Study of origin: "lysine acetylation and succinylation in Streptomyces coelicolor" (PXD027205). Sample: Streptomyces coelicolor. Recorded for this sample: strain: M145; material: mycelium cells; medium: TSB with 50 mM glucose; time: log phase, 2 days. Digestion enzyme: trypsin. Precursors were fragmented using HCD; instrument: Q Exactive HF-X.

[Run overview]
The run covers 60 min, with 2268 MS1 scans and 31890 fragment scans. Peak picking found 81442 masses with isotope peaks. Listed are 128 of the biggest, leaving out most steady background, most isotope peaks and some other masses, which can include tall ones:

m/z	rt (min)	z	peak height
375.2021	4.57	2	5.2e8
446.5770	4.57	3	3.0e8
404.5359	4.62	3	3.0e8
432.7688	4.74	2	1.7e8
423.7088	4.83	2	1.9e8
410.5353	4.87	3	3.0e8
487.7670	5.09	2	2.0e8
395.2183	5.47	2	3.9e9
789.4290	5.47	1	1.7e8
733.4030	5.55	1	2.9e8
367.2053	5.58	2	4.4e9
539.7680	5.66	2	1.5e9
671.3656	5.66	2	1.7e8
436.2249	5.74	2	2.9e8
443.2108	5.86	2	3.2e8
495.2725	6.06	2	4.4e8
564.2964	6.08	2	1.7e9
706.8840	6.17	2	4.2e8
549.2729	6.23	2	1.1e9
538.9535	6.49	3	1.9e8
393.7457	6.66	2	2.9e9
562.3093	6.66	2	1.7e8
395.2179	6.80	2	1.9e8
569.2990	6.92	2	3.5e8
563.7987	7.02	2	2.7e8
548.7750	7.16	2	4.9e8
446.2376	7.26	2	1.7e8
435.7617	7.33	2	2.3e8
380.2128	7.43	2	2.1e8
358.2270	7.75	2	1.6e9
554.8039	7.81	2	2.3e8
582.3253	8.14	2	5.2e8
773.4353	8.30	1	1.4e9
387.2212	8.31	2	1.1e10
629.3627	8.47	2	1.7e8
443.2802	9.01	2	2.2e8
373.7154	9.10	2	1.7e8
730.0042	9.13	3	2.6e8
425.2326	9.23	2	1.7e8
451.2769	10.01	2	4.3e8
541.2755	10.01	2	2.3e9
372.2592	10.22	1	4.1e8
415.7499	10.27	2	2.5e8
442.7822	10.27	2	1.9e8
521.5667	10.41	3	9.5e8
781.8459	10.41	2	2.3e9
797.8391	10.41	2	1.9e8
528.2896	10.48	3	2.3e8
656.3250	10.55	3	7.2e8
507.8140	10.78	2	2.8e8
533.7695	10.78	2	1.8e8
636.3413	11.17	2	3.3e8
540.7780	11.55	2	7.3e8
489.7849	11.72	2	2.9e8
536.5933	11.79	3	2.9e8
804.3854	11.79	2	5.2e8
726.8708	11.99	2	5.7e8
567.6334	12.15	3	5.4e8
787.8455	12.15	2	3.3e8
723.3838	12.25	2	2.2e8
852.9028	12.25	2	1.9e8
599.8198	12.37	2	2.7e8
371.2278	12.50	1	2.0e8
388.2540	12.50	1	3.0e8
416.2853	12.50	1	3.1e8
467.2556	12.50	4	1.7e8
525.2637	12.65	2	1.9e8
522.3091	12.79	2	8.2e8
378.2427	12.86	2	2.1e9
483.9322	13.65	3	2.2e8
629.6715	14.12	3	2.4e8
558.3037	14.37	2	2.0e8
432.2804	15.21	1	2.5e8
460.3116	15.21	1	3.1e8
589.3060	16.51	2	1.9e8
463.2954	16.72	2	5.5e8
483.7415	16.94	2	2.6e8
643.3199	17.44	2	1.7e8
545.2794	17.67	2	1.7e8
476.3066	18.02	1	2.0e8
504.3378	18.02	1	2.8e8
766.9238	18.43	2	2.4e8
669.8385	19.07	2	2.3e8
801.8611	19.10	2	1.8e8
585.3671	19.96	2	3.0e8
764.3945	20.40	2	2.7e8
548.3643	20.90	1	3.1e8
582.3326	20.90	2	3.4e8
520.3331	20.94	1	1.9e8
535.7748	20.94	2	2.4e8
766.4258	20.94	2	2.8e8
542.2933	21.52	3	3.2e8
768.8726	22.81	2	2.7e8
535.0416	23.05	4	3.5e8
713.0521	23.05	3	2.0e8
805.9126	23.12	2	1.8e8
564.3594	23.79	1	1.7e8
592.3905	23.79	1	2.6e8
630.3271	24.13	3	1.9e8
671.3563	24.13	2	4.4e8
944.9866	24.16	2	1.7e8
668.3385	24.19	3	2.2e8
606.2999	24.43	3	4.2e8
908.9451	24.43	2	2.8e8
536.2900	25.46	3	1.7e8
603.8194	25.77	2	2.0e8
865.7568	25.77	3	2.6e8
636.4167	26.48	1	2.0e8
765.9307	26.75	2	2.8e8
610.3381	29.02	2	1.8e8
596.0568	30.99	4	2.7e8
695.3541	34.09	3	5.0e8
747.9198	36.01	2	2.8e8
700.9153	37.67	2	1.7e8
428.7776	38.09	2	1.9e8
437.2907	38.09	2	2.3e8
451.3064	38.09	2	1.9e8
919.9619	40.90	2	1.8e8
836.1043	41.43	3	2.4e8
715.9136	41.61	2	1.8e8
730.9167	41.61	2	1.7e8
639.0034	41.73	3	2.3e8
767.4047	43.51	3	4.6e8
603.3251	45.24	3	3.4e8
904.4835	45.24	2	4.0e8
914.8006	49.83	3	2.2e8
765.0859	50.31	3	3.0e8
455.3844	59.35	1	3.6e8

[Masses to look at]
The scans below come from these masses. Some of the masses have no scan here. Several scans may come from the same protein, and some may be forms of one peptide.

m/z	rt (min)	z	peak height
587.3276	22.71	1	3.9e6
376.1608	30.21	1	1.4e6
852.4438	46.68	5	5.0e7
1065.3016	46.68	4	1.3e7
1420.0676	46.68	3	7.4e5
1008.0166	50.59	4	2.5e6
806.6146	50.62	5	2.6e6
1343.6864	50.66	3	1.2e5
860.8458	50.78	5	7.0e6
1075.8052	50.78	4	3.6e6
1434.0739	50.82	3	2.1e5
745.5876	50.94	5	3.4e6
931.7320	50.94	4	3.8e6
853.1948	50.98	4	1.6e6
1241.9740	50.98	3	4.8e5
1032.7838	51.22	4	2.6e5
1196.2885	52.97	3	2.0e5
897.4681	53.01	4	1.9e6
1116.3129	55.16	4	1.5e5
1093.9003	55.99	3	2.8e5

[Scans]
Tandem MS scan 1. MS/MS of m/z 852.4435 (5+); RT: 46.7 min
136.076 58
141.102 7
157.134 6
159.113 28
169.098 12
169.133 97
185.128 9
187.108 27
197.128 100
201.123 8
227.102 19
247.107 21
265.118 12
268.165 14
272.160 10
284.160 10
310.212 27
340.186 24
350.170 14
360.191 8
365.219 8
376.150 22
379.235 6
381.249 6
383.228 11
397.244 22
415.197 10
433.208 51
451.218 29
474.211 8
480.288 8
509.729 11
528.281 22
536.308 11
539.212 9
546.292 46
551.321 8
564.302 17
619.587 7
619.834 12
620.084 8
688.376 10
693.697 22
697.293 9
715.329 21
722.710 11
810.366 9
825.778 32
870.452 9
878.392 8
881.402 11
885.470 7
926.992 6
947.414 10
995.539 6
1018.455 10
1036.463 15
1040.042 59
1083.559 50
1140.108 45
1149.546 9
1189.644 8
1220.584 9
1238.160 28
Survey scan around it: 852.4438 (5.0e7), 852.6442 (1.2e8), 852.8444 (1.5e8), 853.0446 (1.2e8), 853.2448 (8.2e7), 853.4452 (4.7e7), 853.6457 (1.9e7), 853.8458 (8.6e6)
ID: SVYTLPELPYDYSALAPVISPEIIELHHDK(ac)HHAAYVK
Reliability: probable, 90%
Competing matches: none
Protein: Superoxide dismutase [Fe-Zn] 1 (sodF1, O51917)
Marked peaks: 136.076 -> Y immonium, 157.134 -> int. AL-CO, 159.113 -> a2+, 169.098 -> b2-H2O+, 169.133 -> int. PV-CO, 185.128 -> int. AL, 187.108 -> b2+, 197.128 -> int. PV, 201.123 -> int. IS, 227.102 -> int. PE, 247.107 -> int. YT-H2O, 265.118 -> int. YT, 268.165 -> int. APV, 272.160 -> int. SAL, 310.212 -> int. PVI, 340.186 -> int. LPE, 350.170 -> b3+, 376.150 -> int. PYD, 381.249 -> int. LAPV, 397.244 -> int. PVIS, 433.208 -> b4-H2O+, 451.218 -> b4+, 536.308 -> a5+, 539.212 -> int. PYDY, 546.292 -> b5-H2O+, 551.321 -> y5+, 564.302 -> b5+, 688.376 -> y6+, 693.697 -> y17+++, 715.329 -> int. PELPYD, 722.710 -> y18+++, 825.778 -> y21+++, 870.452 -> y14++, 885.470 -> b8-H2O+, 926.992 -> y15++, 995.539 -> y8+, 1040.042 -> y17++, 1083.559 -> y18++, 1140.108 -> y19++, 1189.644 -> y20++, 1238.160 -> y21++

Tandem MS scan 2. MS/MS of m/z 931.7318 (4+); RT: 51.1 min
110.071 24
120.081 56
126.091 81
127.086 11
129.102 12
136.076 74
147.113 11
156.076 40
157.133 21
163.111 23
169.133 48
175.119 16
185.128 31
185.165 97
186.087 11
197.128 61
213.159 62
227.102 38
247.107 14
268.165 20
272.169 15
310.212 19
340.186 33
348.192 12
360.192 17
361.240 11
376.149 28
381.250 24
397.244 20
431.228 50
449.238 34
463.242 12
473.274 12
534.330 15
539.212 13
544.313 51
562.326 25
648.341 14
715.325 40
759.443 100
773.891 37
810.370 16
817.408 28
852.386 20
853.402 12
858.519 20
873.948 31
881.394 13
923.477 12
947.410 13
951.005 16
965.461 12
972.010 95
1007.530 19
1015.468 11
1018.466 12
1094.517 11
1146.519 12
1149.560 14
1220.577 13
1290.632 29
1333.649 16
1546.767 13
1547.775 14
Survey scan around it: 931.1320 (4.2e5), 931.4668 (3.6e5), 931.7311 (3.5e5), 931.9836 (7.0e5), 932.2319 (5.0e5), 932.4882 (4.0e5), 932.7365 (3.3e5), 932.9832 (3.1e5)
ID: ALYTLPELPYDYSALAPVISPEIIELHHDK(ac)HH
Reliability: secure, 99%
Competing matches: none
Protein: a variant or close relative of Superoxide dismutase [Fe-Zn] 1 (sodF1, O51917)
Marked peaks: 110.071 -> H immonium, 126.091 -> K(ac)-NH3 immonium, 136.076 -> Y immonium, 156.076 -> y1+, 157.133 -> a2+, 185.128 -> b2+, 268.165 -> int. APV, 310.212 -> int. PVI, 340.186 -> int. LPE, 348.192 -> b3+, 376.149 -> int. PYD, 381.250 -> int. LAPV, 397.244 -> int. PVIS, 431.228 -> b4-H2O+, 449.238 -> b4+, 463.242 -> y3+, 534.330 -> a5+, 539.212 -> int. PYDY, 544.313 -> b5-H2O+, 562.326 -> b5+, 648.341 -> y16+++, 715.325 -> y5+, 773.891 -> y12++, 817.408 -> y13++, 852.386 -> y6+, 873.948 -> y14++, 923.477 -> y15++, 965.461 -> y7+, 972.010 -> y16++, 1007.530 -> y17++, 1094.517 -> y8+, 1546.767 -> y12+, 1547.775 -> y12+ isotope

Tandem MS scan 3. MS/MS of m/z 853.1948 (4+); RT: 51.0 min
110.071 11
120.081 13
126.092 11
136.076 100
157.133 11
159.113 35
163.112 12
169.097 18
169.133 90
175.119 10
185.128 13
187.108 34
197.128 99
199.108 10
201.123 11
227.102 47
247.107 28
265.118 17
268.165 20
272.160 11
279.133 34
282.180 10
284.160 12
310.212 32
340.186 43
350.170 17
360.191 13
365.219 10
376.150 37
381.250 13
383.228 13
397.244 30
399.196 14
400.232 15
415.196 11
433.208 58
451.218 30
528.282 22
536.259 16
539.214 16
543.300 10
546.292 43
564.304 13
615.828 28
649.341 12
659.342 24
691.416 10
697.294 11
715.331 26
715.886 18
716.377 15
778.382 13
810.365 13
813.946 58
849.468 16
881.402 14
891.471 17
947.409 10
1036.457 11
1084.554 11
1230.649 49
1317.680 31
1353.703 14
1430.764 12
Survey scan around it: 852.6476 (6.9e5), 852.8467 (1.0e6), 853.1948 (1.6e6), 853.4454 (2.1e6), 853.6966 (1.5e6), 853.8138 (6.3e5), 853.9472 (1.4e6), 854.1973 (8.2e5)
Relative to scan 1, this peptide measures about 848.43 Da lighter. Shared peaks include scan 1's b2+, b3+, b4+ and b5+. Moved by the same mass, divided by the ion's charge: scan 1's y17++ to 615.828 (y10++ here), y18++ to 659.342 (y11++ here), y19++ to 715.886 (y12++ here), y21++ to 813.946 (y14++ here).
ID: SVYTLPELPYDYSALAPVISPEIIELHHDK
Reliability: probable, 90%
Competing matches: none
Protein: Superoxide dismutase [Fe-Zn] 1 (sodF1, O51917)
Marked peaks: 110.071 -> H immonium, 136.076 -> Y immonium, 157.133 -> int. AL-CO, 159.113 -> a2+, 169.097 -> b2-H2O+, 169.133 -> int. PV-CO, 185.128 -> int. AL, 187.108 -> b2+, 197.128 -> int. PV, 199.108 -> int. PE-CO, 201.123 -> int. IS, 227.102 -> int. PE, 247.107 -> int. YT-H2O, 265.118 -> int. YT, 268.165 -> int. APV, 272.160 -> int. SAL, 282.180 -> int. LAP, 310.212 -> int. PVI, 340.186 -> int. LPE, 350.170 -> b3+, 376.150 -> int. PYD, 381.250 -> int. LAPV, 397.244 -> int. PVIS, 399.196 -> y3+, 433.208 -> b4-H2O+, 451.218 -> b4+, 536.259 -> y4+, 539.214 -> int. PYDY, 546.292 -> b5-H2O+, 564.304 -> b5+, 615.828 -> y10++, 649.341 -> y5+, 659.342 -> y11++, 715.331 -> int. PELPYD, 715.886 -> y12++, 778.382 -> y6+, 813.946 -> y14++, 849.468 -> y15++, 891.471 -> y7+, 1230.649 -> y10+, 1317.680 -> y11+, 1430.764 -> y12+

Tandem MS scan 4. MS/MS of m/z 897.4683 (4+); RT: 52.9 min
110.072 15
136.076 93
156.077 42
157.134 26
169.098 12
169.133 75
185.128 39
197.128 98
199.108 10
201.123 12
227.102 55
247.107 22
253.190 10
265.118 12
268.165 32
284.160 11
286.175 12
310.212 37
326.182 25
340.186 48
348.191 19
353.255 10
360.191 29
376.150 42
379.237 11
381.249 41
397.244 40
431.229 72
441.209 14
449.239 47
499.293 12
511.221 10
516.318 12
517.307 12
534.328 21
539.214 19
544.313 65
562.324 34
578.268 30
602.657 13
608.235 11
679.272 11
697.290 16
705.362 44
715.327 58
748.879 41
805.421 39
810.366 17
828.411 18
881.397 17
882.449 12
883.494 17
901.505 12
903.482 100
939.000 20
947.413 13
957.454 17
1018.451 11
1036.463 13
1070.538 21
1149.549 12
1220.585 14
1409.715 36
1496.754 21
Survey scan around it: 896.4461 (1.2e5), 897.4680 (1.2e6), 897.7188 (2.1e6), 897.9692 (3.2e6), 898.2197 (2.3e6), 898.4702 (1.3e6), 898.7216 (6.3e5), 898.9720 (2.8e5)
Compared with scan 2, this peptide measures about 137.05 Da lighter. The peaks in common include scan 2's b2+, b3+, b4+, b5+ and y1+. Moved by the same mass: scan 2's y3+ to 326.182 (y2+ here), y5+ to 578.268 (y4+ here), y6+ to 715.327 (y5+ here), y7+ to 828.411 (y6+ here), y8+ to 957.454 (y7+ here).
ID: ALYTLPELPYDYSALAPVISPEIIELHHDK(ac)H
Reliability: secure, 99%
Competing matches: none
Protein: a variant or close relative of Superoxide dismutase [Fe-Zn] 1 (sodF1, O51917)
Marked peaks: 110.072 -> H immonium, 136.076 -> Y immonium, 156.077 -> y1+, 157.134 -> a2+, 169.098 -> int. AP, 169.133 -> int. PV-CO, 185.128 -> b2+, 197.128 -> int. PV, 199.108 -> int. PE-CO, 201.123 -> int. IS, 227.102 -> int. PE, 247.107 -> int. YT-H2O, 265.118 -> int. YT, 268.165 -> int. APV, 310.212 -> int. PVI, 326.182 -> y2+, 340.186 -> int. LPE, 348.191 -> b3+, 376.150 -> int. PYD, 381.249 -> int. LAPV, 397.244 -> int. PVIS, 431.229 -> b4-H2O+, 441.209 -> y3+, 449.239 -> b4+, 534.328 -> a5+, 539.214 -> int. PYDY, 544.313 -> b5-H2O+, 562.324 -> b5+, 578.268 -> y4+, 602.657 -> y15+++, 705.362 -> y11++, 715.327 -> y5+, 748.879 -> y12++, 805.421 -> y13++, 828.411 -> y6+, 883.494 -> b8-H2O+, 901.505 -> b8+, 903.482 -> y15++, 939.000 -> y16++, 957.454 -> y7+, 1070.538 -> y8+, 1409.715 -> y11+, 1496.754 -> y12+

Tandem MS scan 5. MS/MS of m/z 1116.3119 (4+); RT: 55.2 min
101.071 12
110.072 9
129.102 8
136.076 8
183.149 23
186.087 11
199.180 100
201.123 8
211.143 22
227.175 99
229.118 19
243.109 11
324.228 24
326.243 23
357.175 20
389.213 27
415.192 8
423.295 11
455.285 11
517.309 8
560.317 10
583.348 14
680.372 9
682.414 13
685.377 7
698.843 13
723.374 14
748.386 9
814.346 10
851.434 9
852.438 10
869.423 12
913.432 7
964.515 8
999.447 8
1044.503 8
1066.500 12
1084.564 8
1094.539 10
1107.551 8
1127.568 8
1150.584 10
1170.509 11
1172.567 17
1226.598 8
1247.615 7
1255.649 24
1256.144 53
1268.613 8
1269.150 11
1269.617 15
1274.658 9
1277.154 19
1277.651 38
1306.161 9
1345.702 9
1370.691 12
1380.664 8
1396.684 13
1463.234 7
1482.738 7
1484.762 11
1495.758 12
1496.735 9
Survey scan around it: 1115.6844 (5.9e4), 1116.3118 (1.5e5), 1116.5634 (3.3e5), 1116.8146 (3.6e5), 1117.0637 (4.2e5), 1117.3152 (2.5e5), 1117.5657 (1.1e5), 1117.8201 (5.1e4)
ID: LIVEQVYDHQGNVGQGATPILVFDAWEHAFYLQYK(carb)NQK
Reliability: outside chance, 35%
Competing matches: other (favoured, 65%)
Protein: a variant or close relative of Superoxide dismutase [Fe-Zn] 1 (sodF1, O51917), if the peptide is right
Marked peaks: 101.071 -> Q immonium, 110.072 -> H immonium, 129.102 -> y1-H2O+, 136.076 -> Y immonium, 183.149 -> int. PI-CO, 186.087 -> int. QG, 199.180 -> a2+, 201.123 -> int. VE-CO, 211.143 -> int. PI, 227.175 -> b2+, 229.118 -> int. VE, 243.109 -> int. NQ, 324.228 -> int. PIL, 326.243 -> b3+, 357.175 -> int. VEQ, 389.213 -> y3+, 423.295 -> int. PILV, 455.285 -> b4+, 560.317 -> y4+, 583.348 -> b5+, 682.414 -> b6+, 698.843 -> b12++, 723.374 -> y5+, 748.386 -> b13++, 851.434 -> y6+, 869.423 -> b16++, 964.515 -> y7+, 1127.568 -> y8+, 1268.613 -> y20-NH3++, 1274.658 -> y9+, 1277.154 -> y20++, 1277.651 -> y20++ isotope, 1345.702 -> y10+, 1396.684 -> b12+, 1482.738 -> y11+, 1495.758 -> b13+

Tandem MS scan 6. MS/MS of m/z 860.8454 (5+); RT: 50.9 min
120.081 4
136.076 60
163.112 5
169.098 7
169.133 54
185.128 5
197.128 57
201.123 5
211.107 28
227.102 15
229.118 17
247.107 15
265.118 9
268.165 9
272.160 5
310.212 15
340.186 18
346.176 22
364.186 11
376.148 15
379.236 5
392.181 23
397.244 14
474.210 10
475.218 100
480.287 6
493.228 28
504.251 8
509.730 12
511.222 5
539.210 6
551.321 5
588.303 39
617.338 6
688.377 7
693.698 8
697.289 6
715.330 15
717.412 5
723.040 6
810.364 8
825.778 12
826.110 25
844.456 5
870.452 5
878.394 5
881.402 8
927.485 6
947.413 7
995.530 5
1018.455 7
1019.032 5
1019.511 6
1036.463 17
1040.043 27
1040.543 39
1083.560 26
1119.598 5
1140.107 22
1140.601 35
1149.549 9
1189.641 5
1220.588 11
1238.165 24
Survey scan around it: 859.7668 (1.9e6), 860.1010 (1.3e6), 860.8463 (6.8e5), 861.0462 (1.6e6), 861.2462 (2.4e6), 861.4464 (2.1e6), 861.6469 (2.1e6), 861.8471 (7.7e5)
Compared with scan 1, this peptide measures about 42.01 Da heavier. Shared peaks include that scan's y14++, y17++, y17+++, y18++, y19++, y20++, y21++ and y21+++. Moved by the same mass: that scan's b2+ to 229.118, b3+ to 392.181, b4+ to 493.228.
ID: (ac)-SVYTLPELPYDYSALAPVISPEIIELHHDK(ac)HHAAYVK
Reliability: probable, 90%
Competing matches: none
Protein: Superoxide dismutase [Fe-Zn] 1 (sodF1, O51917)
Marked peaks: 136.076 -> Y immonium, 169.098 -> int. AP, 169.133 -> int. PV-CO, 185.128 -> int. AL, 197.128 -> int. PV, 201.123 -> a2+, 211.107 -> b2-H2O+, 227.102 -> int. PE, 229.118 -> b2+, 247.107 -> int. YT-H2O, 265.118 -> int. YT, 268.165 -> int. APV, 272.160 -> int. SAL, 310.212 -> int. PVI, 340.186 -> int. LPE, 364.186 -> a3+, 376.148 -> int. PYD, 392.181 -> b3+, 397.244 -> int. PVIS, 475.218 -> b4-H2O+, 480.287 -> y4+, 493.228 -> b4+, 539.210 -> int. PYDY, 551.321 -> y5+, 588.303 -> b5-H2O+, 688.377 -> y6+, 693.698 -> y17+++, 715.330 -> int. PELPYD, 825.778 -> y21+++, 826.110 -> y21+++ isotope, 870.452 -> y14++, 927.485 -> b8-H2O+, 995.530 -> y8+, 1040.043 -> y17++, 1040.543 -> y17++ isotope, 1083.560 -> y18++, 1140.107 -> y19++, 1140.601 -> y19++ isotope, 1189.641 -> y20++, 1238.165 -> y21++

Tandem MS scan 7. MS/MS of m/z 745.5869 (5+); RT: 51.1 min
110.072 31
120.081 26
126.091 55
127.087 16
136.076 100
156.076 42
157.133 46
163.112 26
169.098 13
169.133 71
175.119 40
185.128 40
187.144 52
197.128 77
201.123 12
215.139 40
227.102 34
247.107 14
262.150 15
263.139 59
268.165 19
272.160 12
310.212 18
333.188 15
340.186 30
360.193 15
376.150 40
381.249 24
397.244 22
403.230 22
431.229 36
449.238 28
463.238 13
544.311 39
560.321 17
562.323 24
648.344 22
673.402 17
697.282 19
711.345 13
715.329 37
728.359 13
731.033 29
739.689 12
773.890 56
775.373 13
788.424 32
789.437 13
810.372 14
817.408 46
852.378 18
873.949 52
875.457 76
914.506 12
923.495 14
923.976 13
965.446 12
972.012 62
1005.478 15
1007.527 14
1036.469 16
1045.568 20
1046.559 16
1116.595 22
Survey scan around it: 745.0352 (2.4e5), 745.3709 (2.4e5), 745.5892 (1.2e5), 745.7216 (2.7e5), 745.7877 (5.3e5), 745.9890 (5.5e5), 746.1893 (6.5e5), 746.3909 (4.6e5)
The same neutral mass as scan 2, at another charge and at about the same time. The peaks in common include that scan's y5+, y6+, y12++, y13++, y14++, y16++, y16+++ and y17++.
ID: ALYTLPELPYDYSALAPVISPEIIELHHDK(ac)HH
Reliability: probable, 90%
Competing matches: none
Protein: a variant or close relative of Superoxide dismutase [Fe-Zn] 1 (sodF1, O51917)
Marked peaks: 110.072 -> H immonium, 126.091 -> K(ac)-NH3 immonium, 136.076 -> Y immonium, 156.076 -> y1+, 157.133 -> a2+, 185.128 -> b2+, 268.165 -> int. APV, 272.160 -> int. SAL, 310.212 -> int. PVI, 340.186 -> int. LPE, 376.150 -> int. PYD, 381.249 -> int. LAPV, 397.244 -> int. PVIS, 431.229 -> b4-H2O+, 449.238 -> b4+, 463.238 -> y3+, 544.311 -> b5-H2O+, 562.323 -> b5+, 648.344 -> y16+++, 697.282 -> int. PYDYSA, 715.329 -> y5+, 773.890 -> y12++, 788.424 -> b7+, 817.408 -> y13++, 852.378 -> y6+, 873.949 -> y14++, 972.012 -> y16++, 1007.527 -> y17++

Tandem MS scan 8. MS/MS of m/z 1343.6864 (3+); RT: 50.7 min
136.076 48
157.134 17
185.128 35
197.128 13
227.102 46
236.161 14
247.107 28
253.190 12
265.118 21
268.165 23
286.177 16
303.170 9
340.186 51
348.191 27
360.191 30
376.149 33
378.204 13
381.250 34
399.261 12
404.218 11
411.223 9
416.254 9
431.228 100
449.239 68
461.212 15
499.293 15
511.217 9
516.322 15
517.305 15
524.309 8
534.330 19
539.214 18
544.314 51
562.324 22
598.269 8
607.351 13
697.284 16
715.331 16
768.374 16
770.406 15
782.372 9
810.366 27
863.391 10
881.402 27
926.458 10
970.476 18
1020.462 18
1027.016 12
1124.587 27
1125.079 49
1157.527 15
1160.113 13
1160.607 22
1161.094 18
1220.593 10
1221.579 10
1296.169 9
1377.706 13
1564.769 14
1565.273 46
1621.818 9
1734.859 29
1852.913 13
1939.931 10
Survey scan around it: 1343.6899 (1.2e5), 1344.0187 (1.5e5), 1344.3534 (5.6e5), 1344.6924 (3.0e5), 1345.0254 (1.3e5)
Against scan 7, this peptide measures about 305.14 Da heavier. Shared peaks include scan 7's b2+, b4+ and b5+. Shifted by that mass, divided by the ion's charge: scan 7's y1+ to 461.212 (y4+ here), y3+ to 768.374 (y6+ here), y5+ to 1020.462 (y8+ here), y6+ to 1157.527 (y9+ here), y12++ to 926.458 (y15++ here).
ID: ALYTLPELPYDYSALAPVISPEIIELHHDK(ac)HHAAY
Reliability: probable, 90%
Competing matches: none
Protein: a variant or close relative of Superoxide dismutase [Fe-Zn] 1 (sodF1, O51917)
Marked peaks: 136.076 -> Y immonium, 157.134 -> a2+, 185.128 -> b2+, 268.165 -> int. APV, 340.186 -> int. LPE, 348.191 -> b3+, 360.191 -> int. LYT-H2O, 376.149 -> int. PYD, 378.204 -> int. LYT, 381.250 -> int. LAPV, 431.228 -> b4-H2O+, 449.239 -> b4+, 461.212 -> y4+, 534.330 -> a5+, 539.214 -> int. PYDY, 544.314 -> b5-H2O+, 562.324 -> b5+, 598.269 -> y5+, 697.284 -> int. PYDYSA, 715.331 -> int. PELPYD, 768.374 -> y6+, 770.406 -> b7-H2O+, 926.458 -> y15++, 1020.462 -> y8+, 1124.587 -> y19++, 1125.079 -> y19++ isotope, 1157.527 -> y9+, 1160.113 -> y20++, 1160.607 -> y20++ isotope, 1564.769 -> y27++, 1565.273 -> y27++ isotope

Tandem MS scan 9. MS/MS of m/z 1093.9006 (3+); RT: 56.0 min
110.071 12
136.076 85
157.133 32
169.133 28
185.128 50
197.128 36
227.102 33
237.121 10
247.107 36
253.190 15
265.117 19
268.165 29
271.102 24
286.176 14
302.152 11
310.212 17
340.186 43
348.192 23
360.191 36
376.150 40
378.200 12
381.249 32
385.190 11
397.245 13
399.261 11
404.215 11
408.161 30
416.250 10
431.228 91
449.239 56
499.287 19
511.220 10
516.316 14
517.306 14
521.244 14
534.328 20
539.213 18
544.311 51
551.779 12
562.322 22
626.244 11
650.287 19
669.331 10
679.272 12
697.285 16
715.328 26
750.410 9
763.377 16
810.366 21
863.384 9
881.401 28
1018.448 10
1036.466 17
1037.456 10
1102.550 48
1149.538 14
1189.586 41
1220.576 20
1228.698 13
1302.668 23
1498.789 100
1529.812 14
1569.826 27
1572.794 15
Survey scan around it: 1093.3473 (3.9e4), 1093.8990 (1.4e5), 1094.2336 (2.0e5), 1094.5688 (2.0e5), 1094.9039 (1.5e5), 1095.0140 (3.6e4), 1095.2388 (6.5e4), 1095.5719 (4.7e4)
Relative to scan 4, the neutral mass is about 307.16 Da lighter. The peaks in common include scan 4's b2+, b3+, b4+ and b5+. Shifted by that mass: scan 4's y4+ to 271.102 (y2+ here), y5+ to 408.161 (y3+ here), y6+ to 521.244 (y4+ here), y7+ to 650.287 (y5+ here), y8+ to 763.377 (y6+ here).
ID: ALYTLPELPYDYSALAPVISPEIIELHHD
Reliability: secure, 99%
Competing matches: none
Protein: a variant or close relative of Superoxide dismutase [Fe-Zn] 1 (sodF1, O51917)
Marked peaks: 110.071 -> H immonium, 136.076 -> Y immonium, 157.133 -> a2+, 169.133 -> int. PV-CO, 185.128 -> b2+, 197.128 -> int. PV, 227.102 -> int. PE, 237.121 -> int. YT-CO, 247.107 -> int. YT-H2O, 265.117 -> int. YT, 268.165 -> int. APV, 271.102 -> y2+, 310.212 -> int. PVI, 340.186 -> int. LPE, 348.192 -> b3+, 360.191 -> int. LYT-H2O, 376.150 -> int. PYD, 378.200 -> int. LYT, 381.249 -> int. LAPV, 397.245 -> int. PVIS, 408.161 -> y3+, 431.228 -> b4-H2O+, 449.239 -> b4+, 521.244 -> y4+, 534.328 -> a5+, 539.213 -> int. PYDY, 544.311 -> b5-H2O+, 551.779 -> y9++, 562.322 -> b5+, 626.244 -> int. PYDYS, 650.287 -> y5+, 697.285 -> int. PYDYSA, 715.328 -> int. PELPYD, 763.377 -> y6+, 1102.550 -> y9+, 1189.586 -> y10+, 1302.668 -> y11+, 1498.789 -> y13+, 1569.826 -> y14+

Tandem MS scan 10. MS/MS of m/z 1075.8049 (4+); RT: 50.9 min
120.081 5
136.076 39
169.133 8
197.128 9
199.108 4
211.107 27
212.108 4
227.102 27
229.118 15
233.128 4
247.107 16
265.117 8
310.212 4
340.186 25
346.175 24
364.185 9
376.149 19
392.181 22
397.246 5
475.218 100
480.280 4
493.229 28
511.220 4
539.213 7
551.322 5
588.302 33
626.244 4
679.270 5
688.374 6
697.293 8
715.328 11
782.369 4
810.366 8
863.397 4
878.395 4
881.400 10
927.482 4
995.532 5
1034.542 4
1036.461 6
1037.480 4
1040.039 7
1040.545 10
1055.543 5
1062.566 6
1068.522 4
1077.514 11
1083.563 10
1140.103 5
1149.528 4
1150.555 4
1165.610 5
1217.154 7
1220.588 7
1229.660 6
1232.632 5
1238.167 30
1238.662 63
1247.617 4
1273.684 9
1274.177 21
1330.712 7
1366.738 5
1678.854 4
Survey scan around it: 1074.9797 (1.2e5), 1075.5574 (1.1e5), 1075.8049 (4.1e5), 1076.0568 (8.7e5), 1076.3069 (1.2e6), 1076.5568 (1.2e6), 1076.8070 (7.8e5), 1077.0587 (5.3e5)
The same neutral mass as scan 6, at another charge and at about the same time. Shared peaks include scan 6's y4+, y5+, y6+, y8+, y17++, y18++, y19++ and y21++.
ID: (ac)-SVYTLPELPYDYSALAPVISPEIIELHHDK(ac)HHAAYVK
Reliability: probable, 90%
Competing matches: none
Protein: Superoxide dismutase [Fe-Zn] 1 (sodF1, O51917)
Marked peaks: 136.076 -> Y immonium, 169.133 -> int. PV-CO, 197.128 -> int. PV, 199.108 -> int. PE-CO, 211.107 -> b2-H2O+, 227.102 -> int. PE, 229.118 -> b2+, 247.107 -> int. YT-H2O, 265.117 -> int. YT, 310.212 -> int. PVI, 340.186 -> int. LPE, 364.185 -> a3+, 376.149 -> int. PYD, 392.181 -> b3+, 397.246 -> int. PVIS, 475.218 -> b4-H2O+, 480.280 -> y4+, 493.229 -> b4+, 539.213 -> int. PYDY, 551.322 -> y5+, 588.302 -> b5-H2O+, 626.244 -> int. PYDYS, 688.374 -> y6+, 715.328 -> int. PELPYD, 927.482 -> b8-H2O+, 995.532 -> y8+, 1040.039 -> y17++, 1040.545 -> y17++ isotope, 1083.563 -> y18++, 1140.103 -> y19++, 1229.660 -> y21-NH3++, 1238.167 -> y21++, 1238.662 -> y21++ isotope, 1247.617 -> y10+, 1273.684 -> y22++, 1274.177 -> y22++ isotope

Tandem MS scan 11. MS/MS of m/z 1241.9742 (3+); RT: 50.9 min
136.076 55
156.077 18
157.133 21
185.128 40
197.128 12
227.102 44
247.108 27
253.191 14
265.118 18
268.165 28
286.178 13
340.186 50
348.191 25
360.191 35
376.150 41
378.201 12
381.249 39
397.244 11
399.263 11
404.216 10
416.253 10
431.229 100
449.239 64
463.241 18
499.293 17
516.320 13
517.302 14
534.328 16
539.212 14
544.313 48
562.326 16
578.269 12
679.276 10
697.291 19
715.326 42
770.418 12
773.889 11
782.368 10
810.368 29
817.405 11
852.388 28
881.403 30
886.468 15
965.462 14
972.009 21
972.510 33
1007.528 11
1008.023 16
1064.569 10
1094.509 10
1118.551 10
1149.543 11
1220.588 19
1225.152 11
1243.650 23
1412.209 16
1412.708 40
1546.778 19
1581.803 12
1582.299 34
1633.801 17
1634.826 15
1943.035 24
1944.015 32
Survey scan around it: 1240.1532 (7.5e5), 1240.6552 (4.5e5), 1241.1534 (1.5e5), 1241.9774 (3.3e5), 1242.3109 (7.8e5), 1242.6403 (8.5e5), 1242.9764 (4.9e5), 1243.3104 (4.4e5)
Same neutral mass as scan 7, at another charge and at about the same time. Shared peaks include that scan's y1+, y3+, y5+, y6+, y12++, y13++, y16++ and y17++.
ID: ALYTLPELPYDYSALAPVISPEIIELHHDK(ac)HH
Reliability: secure, 99%
Competing matches: none
Protein: a variant or close relative of Superoxide dismutase [Fe-Zn] 1 (sodF1, O51917)
Marked peaks: 136.076 -> Y immonium, 156.077 -> y1+, 157.133 -> a2+, 185.128 -> b2+, 197.128 -> int. PV, 227.102 -> int. PE, 247.108 -> int. YT-H2O, 265.118 -> int. YT, 268.165 -> int. APV, 340.186 -> int. LPE, 348.191 -> b3+, 360.191 -> int. LYT-H2O, 376.150 -> int. PYD, 378.201 -> int. LYT, 381.249 -> int. LAPV, 397.244 -> int. PVIS, 431.229 -> b4-H2O+, 449.239 -> b4+, 463.241 -> y3+, 534.328 -> a5+, 539.212 -> int. PYDY, 544.313 -> b5-H2O+, 562.326 -> b5+, 578.269 -> y4+, 715.326 -> y5+, 770.418 -> b7-H2O+, 773.889 -> y12++, 817.405 -> y13++, 852.388 -> y6+, 965.462 -> y7+, 972.009 -> y16++, 972.510 -> y16++ isotope, 1007.528 -> y17++, 1008.023 -> y17++ isotope, 1094.509 -> y8+, 1412.209 -> y24++, 1412.708 -> y24++ isotope, 1546.778 -> y12+, 1581.803 -> y27++, 1582.299 -> y27++ isotope, 1633.801 -> y13+, 1943.035 -> y16+

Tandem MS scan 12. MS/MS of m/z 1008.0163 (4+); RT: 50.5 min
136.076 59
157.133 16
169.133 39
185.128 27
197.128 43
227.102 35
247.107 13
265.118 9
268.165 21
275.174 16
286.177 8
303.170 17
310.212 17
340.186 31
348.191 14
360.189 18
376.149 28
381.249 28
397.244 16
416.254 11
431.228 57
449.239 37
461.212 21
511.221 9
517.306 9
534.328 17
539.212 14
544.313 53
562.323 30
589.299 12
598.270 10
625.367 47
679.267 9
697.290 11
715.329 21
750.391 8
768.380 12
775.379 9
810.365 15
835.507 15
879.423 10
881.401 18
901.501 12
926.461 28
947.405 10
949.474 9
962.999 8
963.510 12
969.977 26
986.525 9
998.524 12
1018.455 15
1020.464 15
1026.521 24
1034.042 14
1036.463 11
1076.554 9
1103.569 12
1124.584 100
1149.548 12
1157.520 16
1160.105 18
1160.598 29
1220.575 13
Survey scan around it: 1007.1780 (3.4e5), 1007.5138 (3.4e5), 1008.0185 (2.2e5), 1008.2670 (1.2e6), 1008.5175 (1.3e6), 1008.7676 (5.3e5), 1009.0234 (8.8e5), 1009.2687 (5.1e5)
Same neutral mass as scan 8, at another charge and at about the same time. Shared peaks include scan 8's y4+, y5+, y6+, y8+, y9+, y15++, y19++ and y20++.
ID: ALYTLPELPYDYSALAPVISPEIIELHHDK(ac)HHAAY
Reliability: probable, 90%
Competing matches: none
Protein: a variant or close relative of Superoxide dismutase [Fe-Zn] 1 (sodF1, O51917)
Marked peaks: 136.076 -> Y immonium, 157.133 -> a2+, 169.133 -> int. PV-CO, 185.128 -> b2+, 197.128 -> int. PV, 227.102 -> int. PE, 247.107 -> int. YT-H2O, 265.118 -> int. YT, 268.165 -> int. APV, 310.212 -> int. PVI, 340.186 -> int. LPE, 348.191 -> b3+, 376.149 -> int. PYD, 381.249 -> int. LAPV, 397.244 -> int. PVIS, 431.228 -> b4-H2O+, 449.239 -> b4+, 461.212 -> y4+, 534.328 -> a5+, 539.212 -> int. PYDY, 544.313 -> b5-H2O+, 562.323 -> b5+, 598.270 -> y5+, 715.329 -> int. PELPYD, 768.380 -> y6+, 901.501 -> b8+, 926.461 -> y15++, 969.977 -> y16++, 1020.464 -> y8+, 1026.521 -> y17++, 1124.584 -> y19++, 1157.520 -> y9+, 1160.105 -> y20++, 1160.598 -> y20++ isotope

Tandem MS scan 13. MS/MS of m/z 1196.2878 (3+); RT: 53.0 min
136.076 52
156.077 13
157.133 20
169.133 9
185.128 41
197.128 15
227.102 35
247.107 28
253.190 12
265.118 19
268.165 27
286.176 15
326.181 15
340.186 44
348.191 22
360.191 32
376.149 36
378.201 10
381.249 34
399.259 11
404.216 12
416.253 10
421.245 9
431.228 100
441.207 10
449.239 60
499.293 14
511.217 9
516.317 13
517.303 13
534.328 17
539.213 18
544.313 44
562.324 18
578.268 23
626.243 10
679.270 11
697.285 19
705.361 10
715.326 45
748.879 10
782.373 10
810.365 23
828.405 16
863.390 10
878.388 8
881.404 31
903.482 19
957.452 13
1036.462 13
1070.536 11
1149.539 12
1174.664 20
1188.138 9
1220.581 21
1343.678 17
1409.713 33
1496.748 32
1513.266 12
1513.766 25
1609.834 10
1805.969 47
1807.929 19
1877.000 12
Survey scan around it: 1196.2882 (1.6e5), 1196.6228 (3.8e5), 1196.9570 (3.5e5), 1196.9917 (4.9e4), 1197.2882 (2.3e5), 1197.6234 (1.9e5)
Same neutral mass as scan 4, in a different charge state and at about the same time. Shared peaks include scan 4's y6+, y7+, y8+, y11+, y11++, y12+, y12++ and y15++.
ID: ALYTLPELPYDYSALAPVISPEIIELHHDK(ac)H
Reliability: secure, 99%
Competing matches: none
Protein: a variant or close relative of Superoxide dismutase [Fe-Zn] 1 (sodF1, O51917)
Marked peaks: 136.076 -> Y immonium, 156.077 -> y1+, 157.133 -> a2+, 169.133 -> int. PV-CO, 185.128 -> b2+, 197.128 -> int. PV, 227.102 -> int. PE, 247.107 -> int. YT-H2O, 265.118 -> int. YT, 268.165 -> int. APV, 326.181 -> y2+, 340.186 -> int. LPE, 348.191 -> b3+, 360.191 -> int. LYT-H2O, 376.149 -> int. PYD, 378.201 -> int. LYT, 381.249 -> int. LAPV, 421.245 -> a4+, 431.228 -> b4-H2O+, 441.207 -> y3+, 449.239 -> b4+, 534.328 -> a5+, 539.213 -> int. PYDY, 544.313 -> b5-H2O+, 562.324 -> b5+, 578.268 -> y4+, 626.243 -> int. PYDYS, 697.285 -> int. PYDYSA, 705.361 -> y11++, 715.326 -> y5+, 748.879 -> y12++, 828.405 -> y6+, 903.482 -> y15++, 957.452 -> y7+, 1070.536 -> y8+, 1343.678 -> y23++, 1409.713 -> y11+, 1496.748 -> y12+, 1513.266 -> y26++, 1513.766 -> y26++ isotope, 1609.834 -> y13+, 1805.969 -> y15+, 1877.000 -> y16+

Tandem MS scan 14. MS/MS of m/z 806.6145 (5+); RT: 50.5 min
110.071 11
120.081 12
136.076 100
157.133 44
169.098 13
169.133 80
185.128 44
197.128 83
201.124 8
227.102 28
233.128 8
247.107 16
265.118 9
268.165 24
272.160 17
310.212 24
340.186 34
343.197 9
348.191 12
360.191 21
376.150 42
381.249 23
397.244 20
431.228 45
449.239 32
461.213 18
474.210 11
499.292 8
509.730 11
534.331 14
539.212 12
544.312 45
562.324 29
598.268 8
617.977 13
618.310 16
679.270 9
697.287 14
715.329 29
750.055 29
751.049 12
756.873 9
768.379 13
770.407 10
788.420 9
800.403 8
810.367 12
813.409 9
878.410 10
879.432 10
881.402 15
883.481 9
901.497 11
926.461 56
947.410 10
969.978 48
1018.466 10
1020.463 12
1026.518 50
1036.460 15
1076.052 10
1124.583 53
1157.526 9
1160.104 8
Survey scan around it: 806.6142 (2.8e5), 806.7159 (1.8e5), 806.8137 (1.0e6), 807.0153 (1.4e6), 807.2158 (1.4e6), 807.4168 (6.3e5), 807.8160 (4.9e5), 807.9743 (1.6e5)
The same neutral mass as scan 12, at another charge and at about the same time. Shared peaks include that scan's y6+, y8+, y9+, y15++, y16++, y17++, y19++ and y20++.
ID: ALYTLPELPYDYSALAPVISPEIIELHHDK(ac)HHAAY
Reliability: secure, 99%
Competing matches: none
Protein: a variant or close relative of Superoxide dismutase [Fe-Zn] 1 (sodF1, O51917)
Marked peaks: 110.071 -> H immonium, 136.076 -> Y immonium, 157.133 -> a2+, 169.098 -> int. AP, 169.133 -> int. PV-CO, 185.128 -> b2+, 197.128 -> int. PV, 201.124 -> int. IS, 227.102 -> int. PE, 247.107 -> int. YT-H2O, 265.118 -> int. YT, 268.165 -> int. APV, 272.160 -> int. SAL, 310.212 -> int. PVI, 340.186 -> int. LPE, 343.197 -> int. SALA, 348.191 -> b3+, 376.150 -> int. PYD, 381.249 -> int. LAPV, 397.244 -> int. PVIS, 431.228 -> b4-H2O+, 449.239 -> b4+, 461.213 -> y4+, 534.331 -> a5+, 539.212 -> int. PYDY, 544.312 -> b5-H2O+, 562.324 -> b5+, 598.268 -> y5+, 617.977 -> y15+++, 618.310 -> y15+++ isotope, 697.287 -> int. PYDYSA, 715.329 -> int. PELPYD, 750.055 -> y19+++, 756.873 -> y12++, 768.379 -> y6+, 770.407 -> b7-H2O+, 788.420 -> b7+, 813.409 -> y13++, 901.497 -> b8+, 926.461 -> y15++, 969.978 -> y16++, 1020.463 -> y8+, 1026.518 -> y17++, 1076.052 -> y18++, 1124.583 -> y19++, 1157.526 -> y9+, 1160.104 -> y20++

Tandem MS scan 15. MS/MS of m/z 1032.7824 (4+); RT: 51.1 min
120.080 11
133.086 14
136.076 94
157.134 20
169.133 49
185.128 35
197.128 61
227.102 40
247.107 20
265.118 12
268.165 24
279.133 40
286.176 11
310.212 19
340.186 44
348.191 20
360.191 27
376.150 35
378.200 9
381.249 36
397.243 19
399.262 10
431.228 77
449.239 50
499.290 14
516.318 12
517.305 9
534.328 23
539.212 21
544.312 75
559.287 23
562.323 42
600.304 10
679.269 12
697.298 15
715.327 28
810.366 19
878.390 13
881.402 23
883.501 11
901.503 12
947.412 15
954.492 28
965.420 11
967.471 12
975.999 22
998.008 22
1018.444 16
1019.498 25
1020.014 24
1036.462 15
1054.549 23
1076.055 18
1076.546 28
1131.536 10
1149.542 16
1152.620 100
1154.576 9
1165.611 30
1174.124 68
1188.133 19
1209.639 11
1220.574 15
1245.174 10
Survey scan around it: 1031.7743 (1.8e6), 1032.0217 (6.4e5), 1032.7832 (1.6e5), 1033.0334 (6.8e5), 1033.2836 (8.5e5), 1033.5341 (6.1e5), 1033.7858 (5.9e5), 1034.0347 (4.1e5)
Compared with scan 8, this peptide measures about 99.06 Da heavier. Recurring here: that scan's b2+, b3+, b4+ and b5+. Shifted by that mass, divided by the ion's charge: scan 8's y15++ to 975.999 (y16++ here), y19++ to 1174.124 (y20++ here), y20++ to 1209.639 (y21++ here).
ID: ALYTLPELPYDYSALAPVISPEIIELHHDK(ac)HHAAYV
Reliability: probable, 90%
Competing matches: none
Protein: a variant or close relative of Superoxide dismutase [Fe-Zn] 1 (sodF1, O51917)
Marked peaks: 136.076 -> Y immonium, 157.134 -> a2+, 185.128 -> b2+, 268.165 -> int. APV, 310.212 -> int. PVI, 340.186 -> int. LPE, 348.191 -> b3+, 360.191 -> int. LYT-H2O, 376.150 -> int. PYD, 378.200 -> int. LYT, 381.249 -> int. LAPV, 397.243 -> int. PVIS, 431.228 -> b4-H2O+, 449.239 -> b4+, 534.328 -> a5+, 539.212 -> int. PYDY, 544.312 -> b5-H2O+, 562.323 -> b5+, 600.304 -> int. PELPY, 715.327 -> int. PELPYD, 883.501 -> b8-H2O+, 901.503 -> b8+, 967.471 -> y16-NH3++, 975.999 -> y16++, 1019.498 -> y17++, 1076.055 -> y18++, 1076.546 -> y28+++, 1165.611 -> y20-NH3++, 1174.124 -> y20++, 1209.639 -> y21++

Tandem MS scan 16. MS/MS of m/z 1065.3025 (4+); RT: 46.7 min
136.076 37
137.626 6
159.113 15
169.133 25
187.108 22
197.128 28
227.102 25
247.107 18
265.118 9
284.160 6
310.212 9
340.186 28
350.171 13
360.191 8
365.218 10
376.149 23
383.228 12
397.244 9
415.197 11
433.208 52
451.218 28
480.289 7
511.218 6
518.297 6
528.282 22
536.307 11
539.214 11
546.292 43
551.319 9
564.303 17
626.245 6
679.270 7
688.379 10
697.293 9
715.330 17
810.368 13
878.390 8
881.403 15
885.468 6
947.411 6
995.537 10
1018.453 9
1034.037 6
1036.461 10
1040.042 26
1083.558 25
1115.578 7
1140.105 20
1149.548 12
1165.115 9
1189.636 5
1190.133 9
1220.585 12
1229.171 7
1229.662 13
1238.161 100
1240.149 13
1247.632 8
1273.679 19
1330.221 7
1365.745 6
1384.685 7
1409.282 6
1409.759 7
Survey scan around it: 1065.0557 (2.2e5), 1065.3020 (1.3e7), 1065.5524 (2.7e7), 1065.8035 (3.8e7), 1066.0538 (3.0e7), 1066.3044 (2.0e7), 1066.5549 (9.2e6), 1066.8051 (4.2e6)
The same neutral mass as scan 1, in a different charge state and at about the same time. The peaks in common include scan 1's y5+, y6+, y8+, y17++, y18++, y19++, y20++ and y21++.
ID: SVYTLPELPYDYSALAPVISPEIIELHHDK(ac)HHAAYVK
Reliability: secure, 99%
Competing matches: none
Protein: Superoxide dismutase [Fe-Zn] 1 (sodF1, O51917)
Marked peaks: 136.076 -> Y immonium, 159.113 -> a2+, 169.133 -> int. PV-CO, 187.108 -> b2+, 197.128 -> int. PV, 227.102 -> int. PE, 247.107 -> int. YT-H2O, 265.118 -> int. YT, 310.212 -> int. PVI, 340.186 -> int. LPE, 350.171 -> b3+, 376.149 -> int. PYD, 397.244 -> int. PVIS, 433.208 -> b4-H2O+, 451.218 -> b4+, 536.307 -> a5+, 539.214 -> int. PYDY, 546.292 -> b5-H2O+, 551.319 -> y5+, 564.303 -> b5+, 626.245 -> int. PYDYS, 688.379 -> y6+, 715.330 -> int. PELPYD, 885.468 -> b8-H2O+, 995.537 -> y8+, 1040.042 -> y17++, 1083.558 -> y18++, 1140.105 -> y19++, 1189.636 -> y20++, 1190.133 -> y20++ isotope, 1238.161 -> y21++, 1247.632 -> y10+, 1273.679 -> y22++, 1330.221 -> y23++, 1365.745 -> y24++, 1384.685 -> y11+

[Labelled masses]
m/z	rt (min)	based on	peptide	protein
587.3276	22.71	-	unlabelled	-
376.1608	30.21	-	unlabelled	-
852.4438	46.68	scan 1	SVYTLPELPYDYSALAPVISPEIIELHHDK(ac)HHAAYVK	sodF1
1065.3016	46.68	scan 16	SVYTLPELPYDYSALAPVISPEIIELHHDK(ac)HHAAYVK	sodF1
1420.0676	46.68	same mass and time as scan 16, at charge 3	SVYTLPELPYDYSALAPVISPEIIELHHDK(ac)HHAAYVK	sodF1
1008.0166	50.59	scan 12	ALYTLPELPYDYSALAPVISPEIIELHHDK(ac)HHAAY	a variant or close relative of sodF1
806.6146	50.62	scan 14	ALYTLPELPYDYSALAPVISPEIIELHHDK(ac)HHAAY	a variant or close relative of sodF1
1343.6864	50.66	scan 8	ALYTLPELPYDYSALAPVISPEIIELHHDK(ac)HHAAY	a variant or close relative of sodF1
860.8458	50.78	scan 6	(ac)-SVYTLPELPYDYSALAPVISPEIIELHHDK(ac)HHAAYVK	sodF1
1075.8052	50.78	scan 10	(ac)-SVYTLPELPYDYSALAPVISPEIIELHHDK(ac)HHAAYVK	sodF1
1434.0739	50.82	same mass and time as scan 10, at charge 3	(ac)-SVYTLPELPYDYSALAPVISPEIIELHHDK(ac)HHAAYVK	sodF1
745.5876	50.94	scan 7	ALYTLPELPYDYSALAPVISPEIIELHHDK(ac)HH	a variant or close relative of sodF1
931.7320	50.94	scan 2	ALYTLPELPYDYSALAPVISPEIIELHHDK(ac)HH	a variant or close relative of sodF1
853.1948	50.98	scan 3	SVYTLPELPYDYSALAPVISPEIIELHHDK	sodF1
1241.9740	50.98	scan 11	ALYTLPELPYDYSALAPVISPEIIELHHDK(ac)HH	a variant or close relative of sodF1
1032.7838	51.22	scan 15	ALYTLPELPYDYSALAPVISPEIIELHHDK(ac)HHAAYV	a variant or close relative of sodF1
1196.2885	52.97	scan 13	ALYTLPELPYDYSALAPVISPEIIELHHDK(ac)H	a variant or close relative of sodF1
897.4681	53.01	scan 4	ALYTLPELPYDYSALAPVISPEIIELHHDK(ac)H	a variant or close relative of sodF1
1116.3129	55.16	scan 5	LIVEQVYDHQGNVGQGATPILVFDAWEHAFYLQYK(carb)NQK (only a guess)	a variant or close relative of sodF1, if the peptide is right
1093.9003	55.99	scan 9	ALYTLPELPYDYSALAPVISPEIIELHHD	a variant or close relative of sodF1

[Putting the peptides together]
- Scans 1, 2, 3, 4, 6, 7, 8, 9, 10, 11, 12, 13, 14, 15 and 16: 7 peptides of Superoxide dismutase [Fe-Zn] 1 (sodF1, O51917) or of its close relatives. Scan 5 may belong here too.